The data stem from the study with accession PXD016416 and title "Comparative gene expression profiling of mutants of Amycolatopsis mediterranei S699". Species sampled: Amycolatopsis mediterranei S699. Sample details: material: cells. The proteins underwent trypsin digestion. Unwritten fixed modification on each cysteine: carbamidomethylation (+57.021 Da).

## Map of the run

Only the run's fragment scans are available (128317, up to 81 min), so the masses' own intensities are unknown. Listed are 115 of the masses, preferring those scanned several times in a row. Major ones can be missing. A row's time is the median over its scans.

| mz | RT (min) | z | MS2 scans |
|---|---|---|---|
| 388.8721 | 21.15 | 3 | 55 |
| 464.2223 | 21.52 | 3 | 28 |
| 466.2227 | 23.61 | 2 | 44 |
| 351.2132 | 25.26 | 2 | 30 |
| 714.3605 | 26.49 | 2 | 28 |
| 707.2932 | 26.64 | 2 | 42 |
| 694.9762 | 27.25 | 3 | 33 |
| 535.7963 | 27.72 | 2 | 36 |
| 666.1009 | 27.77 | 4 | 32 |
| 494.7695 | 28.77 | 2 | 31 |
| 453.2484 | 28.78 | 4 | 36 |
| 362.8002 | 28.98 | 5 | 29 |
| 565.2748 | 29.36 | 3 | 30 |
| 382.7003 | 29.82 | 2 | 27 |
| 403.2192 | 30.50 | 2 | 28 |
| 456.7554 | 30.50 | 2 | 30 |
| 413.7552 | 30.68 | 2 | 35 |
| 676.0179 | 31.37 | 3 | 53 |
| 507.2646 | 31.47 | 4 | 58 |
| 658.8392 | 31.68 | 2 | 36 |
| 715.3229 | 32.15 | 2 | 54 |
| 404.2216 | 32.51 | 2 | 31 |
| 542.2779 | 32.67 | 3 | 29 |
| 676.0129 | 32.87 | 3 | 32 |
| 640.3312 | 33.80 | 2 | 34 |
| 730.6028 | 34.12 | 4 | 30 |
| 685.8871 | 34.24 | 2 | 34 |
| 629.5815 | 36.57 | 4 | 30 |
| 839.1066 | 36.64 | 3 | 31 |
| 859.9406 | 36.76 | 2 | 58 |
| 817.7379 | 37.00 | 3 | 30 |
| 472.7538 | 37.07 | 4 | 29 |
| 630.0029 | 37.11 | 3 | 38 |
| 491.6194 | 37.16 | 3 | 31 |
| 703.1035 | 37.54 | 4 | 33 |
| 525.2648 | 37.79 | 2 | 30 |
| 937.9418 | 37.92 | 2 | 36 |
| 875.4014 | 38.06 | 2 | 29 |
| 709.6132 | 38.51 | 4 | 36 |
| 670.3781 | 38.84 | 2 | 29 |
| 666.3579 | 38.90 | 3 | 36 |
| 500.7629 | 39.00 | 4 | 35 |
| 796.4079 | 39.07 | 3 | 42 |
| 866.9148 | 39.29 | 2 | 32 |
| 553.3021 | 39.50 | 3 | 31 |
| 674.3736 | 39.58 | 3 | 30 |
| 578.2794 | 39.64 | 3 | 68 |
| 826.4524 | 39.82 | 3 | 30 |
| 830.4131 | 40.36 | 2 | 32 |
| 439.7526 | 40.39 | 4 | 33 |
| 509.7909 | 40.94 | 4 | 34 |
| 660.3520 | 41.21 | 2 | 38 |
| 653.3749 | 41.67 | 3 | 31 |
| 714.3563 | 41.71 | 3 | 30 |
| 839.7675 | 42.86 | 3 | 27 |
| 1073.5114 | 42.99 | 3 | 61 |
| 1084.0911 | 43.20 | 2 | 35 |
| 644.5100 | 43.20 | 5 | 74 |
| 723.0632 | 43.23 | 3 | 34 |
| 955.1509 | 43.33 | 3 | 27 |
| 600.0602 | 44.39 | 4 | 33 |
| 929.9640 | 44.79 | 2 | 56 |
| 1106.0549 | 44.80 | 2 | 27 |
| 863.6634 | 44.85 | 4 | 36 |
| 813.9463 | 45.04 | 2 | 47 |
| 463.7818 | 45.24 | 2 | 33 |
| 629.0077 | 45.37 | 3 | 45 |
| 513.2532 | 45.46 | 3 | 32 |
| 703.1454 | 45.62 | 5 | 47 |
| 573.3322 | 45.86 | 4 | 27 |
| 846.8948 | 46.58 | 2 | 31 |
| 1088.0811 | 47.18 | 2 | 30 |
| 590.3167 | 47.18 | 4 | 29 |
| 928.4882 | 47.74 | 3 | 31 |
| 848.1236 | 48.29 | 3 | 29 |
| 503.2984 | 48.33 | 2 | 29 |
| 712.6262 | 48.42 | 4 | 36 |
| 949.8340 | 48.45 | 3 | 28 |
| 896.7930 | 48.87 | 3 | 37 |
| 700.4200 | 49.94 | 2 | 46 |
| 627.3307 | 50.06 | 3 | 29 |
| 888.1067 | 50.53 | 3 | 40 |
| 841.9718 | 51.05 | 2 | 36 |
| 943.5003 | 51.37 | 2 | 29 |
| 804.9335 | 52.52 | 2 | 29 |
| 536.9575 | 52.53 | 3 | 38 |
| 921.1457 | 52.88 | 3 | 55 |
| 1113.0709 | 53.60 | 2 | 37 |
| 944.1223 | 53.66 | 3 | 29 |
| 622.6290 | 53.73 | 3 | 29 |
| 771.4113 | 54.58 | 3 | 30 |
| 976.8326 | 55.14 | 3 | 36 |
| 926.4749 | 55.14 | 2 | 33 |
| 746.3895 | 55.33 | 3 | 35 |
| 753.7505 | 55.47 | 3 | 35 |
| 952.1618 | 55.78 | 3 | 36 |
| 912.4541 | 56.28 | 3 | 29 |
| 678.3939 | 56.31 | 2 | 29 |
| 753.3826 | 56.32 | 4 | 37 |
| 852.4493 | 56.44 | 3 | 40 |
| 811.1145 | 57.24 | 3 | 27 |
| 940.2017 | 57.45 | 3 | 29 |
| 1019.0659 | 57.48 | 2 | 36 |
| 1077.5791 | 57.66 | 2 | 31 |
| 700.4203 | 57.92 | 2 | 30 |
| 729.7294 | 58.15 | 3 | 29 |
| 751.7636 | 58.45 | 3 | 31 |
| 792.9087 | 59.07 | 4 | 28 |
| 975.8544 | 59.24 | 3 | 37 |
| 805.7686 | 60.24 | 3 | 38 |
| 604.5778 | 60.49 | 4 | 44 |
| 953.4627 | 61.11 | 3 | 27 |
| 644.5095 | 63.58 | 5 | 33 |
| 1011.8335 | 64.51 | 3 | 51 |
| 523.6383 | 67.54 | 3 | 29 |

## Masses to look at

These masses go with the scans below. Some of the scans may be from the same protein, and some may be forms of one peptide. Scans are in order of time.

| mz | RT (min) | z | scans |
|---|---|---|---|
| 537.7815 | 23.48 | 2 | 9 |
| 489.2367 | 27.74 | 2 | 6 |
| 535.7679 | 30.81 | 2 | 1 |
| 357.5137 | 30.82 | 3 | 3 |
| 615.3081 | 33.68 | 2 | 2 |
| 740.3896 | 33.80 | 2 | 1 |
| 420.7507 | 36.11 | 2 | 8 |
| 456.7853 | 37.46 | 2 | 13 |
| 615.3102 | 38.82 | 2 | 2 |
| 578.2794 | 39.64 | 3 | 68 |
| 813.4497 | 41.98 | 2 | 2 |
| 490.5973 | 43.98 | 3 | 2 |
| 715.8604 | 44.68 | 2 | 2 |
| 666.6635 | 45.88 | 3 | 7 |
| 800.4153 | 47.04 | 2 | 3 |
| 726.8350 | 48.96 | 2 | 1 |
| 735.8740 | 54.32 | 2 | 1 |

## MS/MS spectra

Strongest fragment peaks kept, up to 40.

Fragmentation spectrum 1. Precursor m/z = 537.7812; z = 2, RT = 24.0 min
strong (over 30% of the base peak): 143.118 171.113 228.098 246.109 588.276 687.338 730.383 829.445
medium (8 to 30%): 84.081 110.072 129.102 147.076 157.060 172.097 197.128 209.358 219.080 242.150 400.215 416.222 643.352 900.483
Interpretation: SSAVSSRPVNA
Est. probability: 99%
From: PTS system, fructose-specific IIBC component (RAM_22910, A0A9R0NYK5)
Assigned peaks:
  143.118 int. AV-CO
  147.076 a2
  157.060 b2-H2O
  171.113 int. AV
  197.128 int. PV
  228.098 b3-H2O
  246.109 b3
  400.215 y4
  643.352 y6
  730.383 y7
  829.445 y8
  900.483 y9

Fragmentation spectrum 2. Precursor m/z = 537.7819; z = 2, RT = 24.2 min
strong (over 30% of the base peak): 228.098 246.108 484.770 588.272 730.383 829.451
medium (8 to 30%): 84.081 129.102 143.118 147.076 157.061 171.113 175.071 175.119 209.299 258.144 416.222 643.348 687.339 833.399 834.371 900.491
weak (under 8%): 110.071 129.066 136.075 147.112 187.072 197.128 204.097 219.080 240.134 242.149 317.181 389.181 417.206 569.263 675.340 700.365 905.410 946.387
Same precursor as scan 1 and at about the same time. Recurring here: scan 1's b3, y6, y7, y8 and y9.
Interpretation: SSAVSSRPVNA
Est. probability: 99%
From: PTS system, fructose-specific IIBC component (RAM_22910, A0A9R0NYK5)
Assigned peaks:
  143.118 int. AV-CO
  147.076 a2
  157.061 b2-H2O
  171.113 int. AV
  175.071 b2
  187.072 y2-NH3
  197.128 int. PV
  204.097 y2
  228.098 b3-H2O
  240.134 int. SAV-H2O
  246.108 b3
  258.144 int. SAV
  643.348 y6
  675.340 b7
  730.383 y7
  829.451 y8
  900.491 y9

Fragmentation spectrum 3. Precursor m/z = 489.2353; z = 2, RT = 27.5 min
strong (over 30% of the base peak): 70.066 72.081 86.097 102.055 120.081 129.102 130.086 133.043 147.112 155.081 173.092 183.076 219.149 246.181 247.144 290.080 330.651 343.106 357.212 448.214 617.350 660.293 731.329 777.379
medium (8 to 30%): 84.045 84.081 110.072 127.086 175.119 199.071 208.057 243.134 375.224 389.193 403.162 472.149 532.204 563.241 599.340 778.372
Interpretation: EACELEVK
Est. probability: 95%
From: Ribonucleoside-diphosphate reductase subunit beta (RAM_14630, A0A9R0U860)
Assigned peaks:
  72.081 immonium V
  84.045 immonium E-H2O
  84.081 immonium K-NH3
  86.097 immonium L/I
  102.055 a1
  129.102 y1-H2O
  130.086 y1-NH3
  133.043 immonium C(cam)
  147.112 y1
  173.092 a2
  183.076 b2-H2O
  243.134 int. EL
  246.181 y2
  290.080 int. CE
  343.106 b3-H2O
  357.212 y3-H2O
  375.224 y3
  389.193 y6²⁺
  403.162 int. CEL
  472.149 b4-H2O
  532.204 int. CELE
  599.340 y5-H2O
  617.350 y5
  777.379 y6
Likely also present: FVAPDGSER [z=2] - y1 175.119, b2 247.144, y4 448.214, y5 563.241, y6 660.293, y7 731.329

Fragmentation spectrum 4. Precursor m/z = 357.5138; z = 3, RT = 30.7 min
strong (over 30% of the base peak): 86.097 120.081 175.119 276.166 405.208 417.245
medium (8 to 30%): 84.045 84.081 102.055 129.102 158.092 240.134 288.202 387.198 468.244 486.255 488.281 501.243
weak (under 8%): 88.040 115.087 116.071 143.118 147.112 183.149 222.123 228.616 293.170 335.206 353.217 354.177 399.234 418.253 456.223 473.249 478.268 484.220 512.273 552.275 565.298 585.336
Interpretation: EKNFFETR
Est. probability: 99%
From: Ribonucleoside-diphosphate reductase subunit beta (RAM_14630, A0A9R0U860)
Assigned peaks:
  84.045 immonium E-H2O
  84.081 immonium K-NH3
  102.055 a1
  120.081 immonium F
  158.092 y1-NH3
  175.119 y1
  240.134 b2-H2O
  276.166 y2
  354.177 b3-H2O
  387.198 y3-H2O
  405.208 y3
  501.243 b4-H2O
  552.275 y4
Likely also present: EKLDPAELR [z=3] - y2 288.202, y3 417.245, b4 486.255, y4 488.281, y5 585.336

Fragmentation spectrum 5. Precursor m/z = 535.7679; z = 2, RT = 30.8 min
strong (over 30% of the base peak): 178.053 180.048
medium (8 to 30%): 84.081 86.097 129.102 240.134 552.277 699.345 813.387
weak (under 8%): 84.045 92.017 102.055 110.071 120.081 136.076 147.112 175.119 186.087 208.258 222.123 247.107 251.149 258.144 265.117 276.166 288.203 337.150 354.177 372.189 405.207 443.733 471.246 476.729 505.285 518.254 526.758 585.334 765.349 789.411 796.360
The same neutral mass as scan 4, at another charge and at about the same time. The peaks in common include that scan's y1, y2, y3 and y4.
Interpretation: EKNFFETR
Est. probability: 99%
From: Ribonucleoside-diphosphate reductase subunit beta (RAM_14630, A0A9R0U860)
Assigned peaks:
  84.045 immonium E-H2O
  84.081 immonium K-NH3
  102.055 a1
  120.081 immonium F
  175.119 y1
  240.134 b2-H2O
  258.144 b2
  276.166 y2
  354.177 b3-H2O
  372.189 b3
  405.207 y3
  471.246 y7²⁺
  526.758 precursor-H2O²⁺
  552.277 y4
  699.345 y5
  796.360 y6-NH3
  813.387 y6

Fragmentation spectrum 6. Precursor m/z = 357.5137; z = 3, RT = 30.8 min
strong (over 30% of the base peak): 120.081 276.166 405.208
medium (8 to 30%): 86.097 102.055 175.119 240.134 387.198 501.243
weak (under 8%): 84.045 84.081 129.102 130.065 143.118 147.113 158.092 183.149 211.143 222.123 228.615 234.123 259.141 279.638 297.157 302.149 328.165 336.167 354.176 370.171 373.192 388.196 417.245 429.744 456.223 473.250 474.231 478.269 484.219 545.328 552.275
Same precursor as scan 4 and at about the same time. Recurring here: that scan's y1, y2, y3 and y4.
Interpretation: EKNFFETR
Est. probability: 99%
From: Ribonucleoside-diphosphate reductase subunit beta (RAM_14630, A0A9R0U860)
Assigned peaks:
  84.045 immonium E-H2O
  84.081 immonium K-NH3
  102.055 a1
  120.081 immonium F
  158.092 y1-NH3
  175.119 y1
  240.134 b2-H2O
  259.141 y2-NH3
  276.166 y2
  354.176 b3-H2O
  387.198 y3-H2O
  405.208 y3
  501.243 b4-H2O
  552.275 y4

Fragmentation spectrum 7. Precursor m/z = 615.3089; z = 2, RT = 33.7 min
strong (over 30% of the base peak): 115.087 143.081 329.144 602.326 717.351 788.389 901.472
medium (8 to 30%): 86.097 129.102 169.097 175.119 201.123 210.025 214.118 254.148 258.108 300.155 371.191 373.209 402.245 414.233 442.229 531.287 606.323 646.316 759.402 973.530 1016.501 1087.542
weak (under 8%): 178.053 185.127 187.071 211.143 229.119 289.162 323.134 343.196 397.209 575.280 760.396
Interpretation: AAADLADAEINR
Est. probability: 99%
From: ATP-grasp superfamily enzyme (RAM_40320, A0A9R0P576)
Assigned peaks:
  86.097 immonium L/I
  115.087 a2
  143.081 b2
  175.119 y1
  185.127 int. LA
  187.071 int. AD
  201.123 int. DL-CO
  214.118 b3
  229.119 int. DL
  258.108 int. AAD
  289.162 y2
  300.155 int. ADL
  329.144 b4
  371.191 int. AADL
  402.245 y3
  414.233 a5
  442.229 b5
  531.287 y4
  602.326 y5
  717.351 y6
  788.389 y7
  901.472 y8
  1016.501 y9
  1087.542 y10

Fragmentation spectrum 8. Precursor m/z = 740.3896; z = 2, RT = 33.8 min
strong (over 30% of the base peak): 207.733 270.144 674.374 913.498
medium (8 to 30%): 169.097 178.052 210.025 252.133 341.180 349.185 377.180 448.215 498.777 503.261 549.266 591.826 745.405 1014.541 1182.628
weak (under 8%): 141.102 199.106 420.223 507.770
Interpretation: EPAPATPAAPELTSK
Est. probability: 90%
From: PTS system, fructose-specific IIBC component (RAM_22910, A0A9R0NYK5)
Assigned peaks:
  141.102 int. PA-CO
  169.097 int. PA
  199.106 a2
  270.144 a3
  341.180 int. APAT
  377.180 b4-H2O
  448.215 b5-H2O
  498.777 y10-H2O²⁺
  507.770 y10²⁺
  549.266 b6-H2O
  591.826 y12²⁺
  674.374 y6
  745.405 y7
  913.498 y9
  1014.541 y10
  1182.628 y12

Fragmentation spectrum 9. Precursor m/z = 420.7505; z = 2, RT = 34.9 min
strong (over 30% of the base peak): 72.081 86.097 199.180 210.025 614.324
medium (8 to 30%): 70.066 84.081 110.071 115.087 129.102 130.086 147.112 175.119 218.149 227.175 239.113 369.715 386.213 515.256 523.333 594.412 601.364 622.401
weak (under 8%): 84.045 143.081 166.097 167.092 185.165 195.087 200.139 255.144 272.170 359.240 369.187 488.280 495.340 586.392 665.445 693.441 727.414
Interpretation: LIVENPR
Est. probability: 95%
From: Ornithine cyclodeaminase (RAM_31940, A0A9R0UBI8)
Assigned peaks:
  70.066 immonium P
  72.081 immonium V
  84.045 immonium E-H2O
  86.097 immonium L/I
  175.119 y1
  199.180 a2
  227.175 b2
  255.144 y2-NH3
  272.170 y2
  369.187 y3-NH3
  386.213 y3
  515.256 y4
  614.324 y5
  727.414 y6

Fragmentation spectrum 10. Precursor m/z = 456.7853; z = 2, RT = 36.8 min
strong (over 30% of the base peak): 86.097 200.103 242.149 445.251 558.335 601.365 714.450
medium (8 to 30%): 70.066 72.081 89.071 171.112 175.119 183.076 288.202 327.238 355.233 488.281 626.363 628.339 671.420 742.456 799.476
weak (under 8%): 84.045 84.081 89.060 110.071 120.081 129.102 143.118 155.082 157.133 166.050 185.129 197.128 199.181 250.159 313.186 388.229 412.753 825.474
Interpretation: IGALLGAAAR
Est. probability: 99%
From: Cytochrome P450 (RAM_00725, A0A9R0U5H5)
Assigned peaks:
  86.097 immonium L/I
  143.118 a2
  157.133 int. AL-CO
  171.112 b2
  175.119 y1
  185.129 int. AL
  242.149 b3
  327.238 a4
  355.233 b4
  388.229 y4
  445.251 y5
  558.335 y6
  671.420 y7
  742.456 y8
  799.476 y9
Likely also present: AQIIAELR [z=2] - b2 200.103, y2 288.202, b3 313.186, y4 488.281, y5 601.365, y6 714.450

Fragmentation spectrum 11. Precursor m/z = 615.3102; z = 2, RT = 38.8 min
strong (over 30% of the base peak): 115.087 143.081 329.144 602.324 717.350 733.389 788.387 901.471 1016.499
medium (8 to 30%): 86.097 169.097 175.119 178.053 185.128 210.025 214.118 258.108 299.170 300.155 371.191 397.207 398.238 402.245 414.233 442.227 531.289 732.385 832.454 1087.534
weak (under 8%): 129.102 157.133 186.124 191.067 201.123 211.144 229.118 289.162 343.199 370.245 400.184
The same precursor as scan 7, but 5 min later. Shared peaks include that scan's y3, y4, y5, y6, y7, y8, y9 and y10.
Interpretation: AAADLADAEINR
Est. probability: 99%
From: ATP-grasp superfamily enzyme (RAM_40320, A0A9R0P576)
Assigned peaks:
  86.097 immonium L/I
  115.087 a2
  143.081 b2
  157.133 int. LA-CO
  175.119 y1
  185.128 int. LA
  186.124 a3
  201.123 int. DL-CO
  214.118 b3
  229.118 int. DL
  258.108 int. AAD
  289.162 y2
  300.155 int. ADL
  329.144 b4
  371.191 int. AADL
  402.245 y3
  414.233 a5
  442.227 b5
  531.289 y4
  602.324 y5
  717.350 y6
  788.387 y7
  901.471 y8
  1016.499 y9
  1087.534 y10

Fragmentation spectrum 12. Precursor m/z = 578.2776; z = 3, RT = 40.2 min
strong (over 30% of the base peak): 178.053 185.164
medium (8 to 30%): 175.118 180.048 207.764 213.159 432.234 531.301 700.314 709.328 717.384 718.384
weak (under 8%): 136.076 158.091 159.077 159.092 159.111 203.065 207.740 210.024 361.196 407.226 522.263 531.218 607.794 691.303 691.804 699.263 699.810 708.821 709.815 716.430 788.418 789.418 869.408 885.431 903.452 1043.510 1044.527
Interpretation: no reliable match

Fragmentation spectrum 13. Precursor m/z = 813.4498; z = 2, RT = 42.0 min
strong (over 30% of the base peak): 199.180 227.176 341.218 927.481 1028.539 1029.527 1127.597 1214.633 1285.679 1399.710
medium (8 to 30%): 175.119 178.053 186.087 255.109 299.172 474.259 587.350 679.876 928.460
Interpretation: IINASVTNPELGLER
Est. probability: 99%
From: Ornithine cyclodeaminase (RAM_31940, A0A9R0UBI8)
Assigned peaks:
  175.119 y1
  186.087 int. NA
  199.180 a2
  227.176 b2
  299.172 int. INA
  341.218 b3
  474.259 y4
  587.350 y5
  927.481 y8
  1028.539 y9
  1127.597 y10
  1214.633 y11
  1285.679 y12
  1399.710 y13

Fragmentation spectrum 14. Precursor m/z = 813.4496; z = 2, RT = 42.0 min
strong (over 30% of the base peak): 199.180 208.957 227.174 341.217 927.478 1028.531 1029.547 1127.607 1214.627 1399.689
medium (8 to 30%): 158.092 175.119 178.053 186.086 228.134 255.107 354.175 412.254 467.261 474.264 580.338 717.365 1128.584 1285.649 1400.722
Same precursor as scan 13 and at about the same time. Recurring here: that scan's b2, b3, y1, y4, y8, y9, y10 and y11.
Interpretation: IINASVTNPELGLER
Est. probability: 99%
From: Ornithine cyclodeaminase (RAM_31940, A0A9R0UBI8)
Assigned peaks:
  158.092 y1-NH3
  175.119 y1
  186.086 int. NA
  199.180 a2
  227.174 b2
  228.134 int. IN
  341.217 b3
  412.254 b4
  474.264 y4
  580.338 b6-H2O
  927.478 y8
  1028.531 y9
  1127.607 y10
  1214.627 y11

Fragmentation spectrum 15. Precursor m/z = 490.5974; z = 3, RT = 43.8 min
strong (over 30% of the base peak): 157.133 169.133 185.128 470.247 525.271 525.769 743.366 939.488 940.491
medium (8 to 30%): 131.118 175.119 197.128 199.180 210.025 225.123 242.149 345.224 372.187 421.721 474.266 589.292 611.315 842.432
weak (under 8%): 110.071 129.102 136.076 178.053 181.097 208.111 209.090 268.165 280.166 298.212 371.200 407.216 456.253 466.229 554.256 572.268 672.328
Interpretation: unassigned

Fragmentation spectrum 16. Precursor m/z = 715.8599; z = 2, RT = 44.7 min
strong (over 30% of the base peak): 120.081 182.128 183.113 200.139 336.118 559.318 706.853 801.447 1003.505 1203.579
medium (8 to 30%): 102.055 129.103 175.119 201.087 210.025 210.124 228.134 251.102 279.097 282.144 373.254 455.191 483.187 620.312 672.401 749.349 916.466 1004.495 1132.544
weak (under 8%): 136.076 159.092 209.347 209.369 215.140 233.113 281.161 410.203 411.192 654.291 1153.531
Interpretation: QVAESDEIADVVR
Est. probability: 99%
From: ATP-grasp superfamily enzyme (RAM_40320, A0A9R0P576)
Assigned peaks:
  102.055 immonium E
  175.119 y1
  200.139 a2
  201.087 int. AE
  210.124 b2-H2O
  228.134 b2
  281.161 b3-H2O
  282.144 b3-NH3
  373.254 y3
  410.203 b4-H2O
  559.318 y5
  672.401 y6
  706.853 precursor-H2O²⁺
  801.447 y7
  916.466 y8
  1003.505 y9
  1132.544 y10
  1203.579 y11

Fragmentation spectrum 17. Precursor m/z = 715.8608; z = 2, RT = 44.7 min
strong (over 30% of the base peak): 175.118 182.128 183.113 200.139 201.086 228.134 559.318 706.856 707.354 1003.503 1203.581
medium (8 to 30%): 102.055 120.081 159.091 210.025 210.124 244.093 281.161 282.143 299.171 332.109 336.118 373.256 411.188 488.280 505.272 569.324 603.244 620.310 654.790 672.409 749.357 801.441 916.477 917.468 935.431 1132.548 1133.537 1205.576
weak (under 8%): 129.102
The same precursor as scan 16 and at about the same time. Shared peaks include scan 16's y3, y5, y6, y7, y8, y9, y10 and y11.
Interpretation: QVAESDEIADVVR
Est. probability: 99%
From: ATP-grasp superfamily enzyme (RAM_40320, A0A9R0P576)
Assigned peaks:
  102.055 immonium E
  175.118 y1
  200.139 a2
  201.086 int. AE
  210.124 b2-H2O
  228.134 b2
  281.161 b3-H2O
  282.143 b3-NH3
  299.171 b3
  332.109 int. ESD
  373.256 y3
  411.188 b4-NH3
  488.280 y4
  559.318 y5
  672.409 y6
  706.856 precursor-H2O²⁺
  707.354 precursor-NH3²⁺
  801.441 y7
  916.477 y8
  1003.503 y9
  1132.548 y10
  1203.581 y11

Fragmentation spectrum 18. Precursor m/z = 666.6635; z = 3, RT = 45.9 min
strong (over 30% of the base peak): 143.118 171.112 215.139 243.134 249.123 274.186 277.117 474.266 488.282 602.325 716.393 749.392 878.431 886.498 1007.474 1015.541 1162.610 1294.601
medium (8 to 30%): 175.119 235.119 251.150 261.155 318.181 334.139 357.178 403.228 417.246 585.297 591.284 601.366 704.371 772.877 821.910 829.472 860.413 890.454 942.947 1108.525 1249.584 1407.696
Interpretation: IENPHLWTEEFQAEVR
Est. probability: 99%
From: Ribonucleoside-diphosphate reductase subunit beta (RAM_14630, A0A9R0U860)
Assigned peaks:
  175.119 y1
  215.139 a2
  235.119 int. PH
  243.134 b2
  249.123 int. EF-CO
  251.150 int. HL
  274.186 y2
  277.117 int. EF
  357.178 b3
  403.228 y3
  474.266 y4
  585.297 y5-NH3
  591.284 b5
  602.325 y5
  704.371 b6
  749.392 y6
  772.877 y12²⁺
  878.431 y7
  890.454 b7
  942.947 y15²⁺
  1007.474 y8
  1108.525 y9
  1249.584 b10
  1294.601 y10
  1407.696 y11
Likely also present: AVFEGIDIAGVNK [z=2] - b2 171.112, y2 261.155, b3 318.181, y4 417.246, y5 488.282, y6 601.366, y7 716.393, y8 829.472, y9 886.498, y10 1015.541, y11 1162.610

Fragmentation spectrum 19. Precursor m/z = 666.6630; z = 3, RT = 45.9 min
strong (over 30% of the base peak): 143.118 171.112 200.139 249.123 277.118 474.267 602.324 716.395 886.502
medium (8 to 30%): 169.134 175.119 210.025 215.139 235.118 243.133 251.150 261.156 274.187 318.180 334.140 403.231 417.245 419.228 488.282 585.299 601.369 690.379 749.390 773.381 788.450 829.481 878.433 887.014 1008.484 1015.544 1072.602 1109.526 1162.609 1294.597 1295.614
The same precursor as scan 18 and at about the same time. The peaks in common include that scan's y1, y2, y3, y4, y5, y6, y7 and y10.
Interpretation: IENPHLWTEEFQAEVR
Est. probability: 99%
From: Ribonucleoside-diphosphate reductase subunit beta (RAM_14630, A0A9R0U860)
Assigned peaks:
  175.119 y1
  215.139 a2
  243.133 b2
  274.187 y2
  403.231 y3
  474.267 y4
  585.299 y5-NH3
  602.324 y5
  749.390 y6
  878.433 y7
  1294.597 y10
Likely also present: AVFEGIDIAGVNK [z=2] - b2 171.112, y2 261.156, b3 318.180, y4 417.245, y5 488.282, y6 601.369, y7 716.395, y8 829.481, y9 886.502, y10 1015.544, y11 1162.609

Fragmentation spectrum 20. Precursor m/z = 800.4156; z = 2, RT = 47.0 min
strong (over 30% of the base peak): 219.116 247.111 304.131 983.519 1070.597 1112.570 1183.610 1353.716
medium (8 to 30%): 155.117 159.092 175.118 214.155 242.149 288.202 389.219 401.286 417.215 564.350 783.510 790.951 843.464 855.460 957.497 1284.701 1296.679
Interpretation: M[+15.9949]VGIAEQYQYILR
Est. probability: 99%
From: Ribonucleoside-diphosphate reductase subunit beta (RAM_14630, A0A9R0U860)
Assigned peaks:
  175.118 y1
  219.116 a2
  242.149 int. GIA
  247.111 b2
  288.202 y2
  304.131 b3
  389.219 a4
  401.286 y3
  417.215 b4
  564.350 y4
  855.460 y6
  983.519 y7
  1112.570 y8
  1183.610 y9
  1296.679 y10
  1353.716 y11

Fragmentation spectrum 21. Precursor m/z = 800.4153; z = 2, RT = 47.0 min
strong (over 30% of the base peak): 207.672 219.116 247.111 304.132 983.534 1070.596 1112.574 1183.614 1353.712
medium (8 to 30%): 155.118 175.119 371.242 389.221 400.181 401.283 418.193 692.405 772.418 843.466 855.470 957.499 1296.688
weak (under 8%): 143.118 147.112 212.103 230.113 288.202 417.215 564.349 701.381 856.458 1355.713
The same precursor as scan 20 and at about the same time. Recurring here: that scan's y3, y4, y6, y7, y8, y9, y10 and y11.
Interpretation: M[+15.9949]VGIAEQYQYILR
Est. probability: 99%
From: Ribonucleoside-diphosphate reductase subunit beta (RAM_14630, A0A9R0U860)
Assigned peaks:
  175.119 y1
  219.116 a2
  247.111 b2
  288.202 y2
  304.132 b3
  389.221 a4
  401.283 y3
  417.215 b4
  564.349 y4
  692.405 y5
  855.470 y6
  983.534 y7
  1112.574 y8
  1183.614 y9
  1296.688 y10
  1353.712 y11

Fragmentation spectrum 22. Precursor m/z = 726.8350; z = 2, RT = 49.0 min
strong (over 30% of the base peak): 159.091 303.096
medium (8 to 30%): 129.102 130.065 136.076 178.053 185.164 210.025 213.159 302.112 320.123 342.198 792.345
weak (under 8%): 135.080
Interpretation: VIEYQSGGALDWD
Est. probability: 90%
From: Ribonucleoside-diphosphate reductase subunit beta (RAM_14630, A0A9R0U860)
Assigned peaks:
  136.076 immonium Y
  159.091 immonium W
  185.164 a2
  213.159 b2
  302.112 y2-H2O
  320.123 y2
  342.198 b3

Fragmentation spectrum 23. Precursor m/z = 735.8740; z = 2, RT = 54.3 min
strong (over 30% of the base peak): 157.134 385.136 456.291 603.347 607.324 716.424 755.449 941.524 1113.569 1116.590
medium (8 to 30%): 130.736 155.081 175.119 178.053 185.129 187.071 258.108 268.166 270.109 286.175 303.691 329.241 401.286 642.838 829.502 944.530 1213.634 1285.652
Interpretation: ADAPGDDIISDLLR
Est. probability: 99%
From: Cytochrome P450 (RAM_00725, A0A9R0U5H5)
Assigned peaks:
  155.081 int. PG
  175.119 y1
  187.071 b2
  258.108 b3
  270.109 int. PGD
  385.136 int. PGDD
  401.286 y3
  603.347 y5
  607.324 y11²⁺
  642.838 y12²⁺
  716.424 y6
  829.502 y7
  944.530 y8
  1116.590 y10
  1213.634 y11

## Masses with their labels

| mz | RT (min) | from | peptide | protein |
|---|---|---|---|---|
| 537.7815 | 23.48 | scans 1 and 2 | SSAVSSRPVNA | PTS system, fructose-specific IIBC component (A0A9R0NYK5) |
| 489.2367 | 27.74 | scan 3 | EACELEVK | Ribonucleoside-diphosphate reductase subunit beta (A0A9R0U860) |
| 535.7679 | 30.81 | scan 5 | EKNFFETR | Ribonucleoside-diphosphate reductase subunit beta (A0A9R0U860) |
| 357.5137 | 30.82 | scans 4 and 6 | EKNFFETR | Ribonucleoside-diphosphate reductase subunit beta (A0A9R0U860) |
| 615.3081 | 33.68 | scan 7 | AAADLADAEINR | ATP-grasp superfamily enzyme (A0A9R0P576) |
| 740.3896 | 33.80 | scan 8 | EPAPATPAAPELTSK | PTS system, fructose-specific IIBC component (A0A9R0NYK5) |
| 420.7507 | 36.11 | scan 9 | LIVENPR | Ornithine cyclodeaminase (A0A9R0UBI8) |
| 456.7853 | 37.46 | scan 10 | IGALLGAAAR | Cytochrome P450 (A0A9R0U5H5) |
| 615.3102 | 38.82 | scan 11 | AAADLADAEINR | ATP-grasp superfamily enzyme (A0A9R0P576) |
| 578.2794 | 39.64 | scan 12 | unknown | - |
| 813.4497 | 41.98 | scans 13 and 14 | IINASVTNPELGLER | Ornithine cyclodeaminase (A0A9R0UBI8) |
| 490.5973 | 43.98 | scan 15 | unknown | - |
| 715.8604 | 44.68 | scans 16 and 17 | QVAESDEIADVVR | ATP-grasp superfamily enzyme (A0A9R0P576) |
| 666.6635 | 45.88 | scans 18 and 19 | IENPHLWTEEFQAEVR | Ribonucleoside-diphosphate reductase subunit beta (A0A9R0U860) |
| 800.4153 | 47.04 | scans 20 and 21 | M[+15.9949]VGIAEQYQYILR | Ribonucleoside-diphosphate reductase subunit beta (A0A9R0U860) |
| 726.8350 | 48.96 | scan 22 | VIEYQSGGALDWD | Ribonucleoside-diphosphate reductase subunit beta (A0A9R0U860) |
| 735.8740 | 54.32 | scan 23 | ADAPGDDIISDLLR | Cytochrome P450 (A0A9R0U5H5) |

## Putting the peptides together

- Scans 1, 2 and 8: 2 peptides of PTS system, fructose-specific IIBC component (RAM_22910, A0A9R0NYK5). These scans cover residues 102-116 and 473-483 of its 483 residues.
- Scans 3, 4, 5, 6, 18, 19, 20, 21 and 22: 5 peptides of Ribonucleoside-diphosphate reductase subunit beta (RAM_14630, A0A9R0U860). These scans cover residues 222-234, 252-267, 272-279 and 337-357 of its 357 residues.
- Scans 7, 11, 16 and 17: 2 peptides of ATP-grasp superfamily enzyme (RAM_40320, A0A9R0P576). These scans cover residues 230-254 of its 305 residues.
- Scans 9, 13 and 14: 2 peptides of Ornithine cyclodeaminase (RAM_31940, A0A9R0UBI8). These scans cover residues 86-100 and 264-270 of its 346 residues.
- Scans 10 and 23: 2 peptides of Cytochrome P450 (RAM_00725, A0A9R0U5H5). These scans cover residues 199-212 and 301-310 of its 388 residues.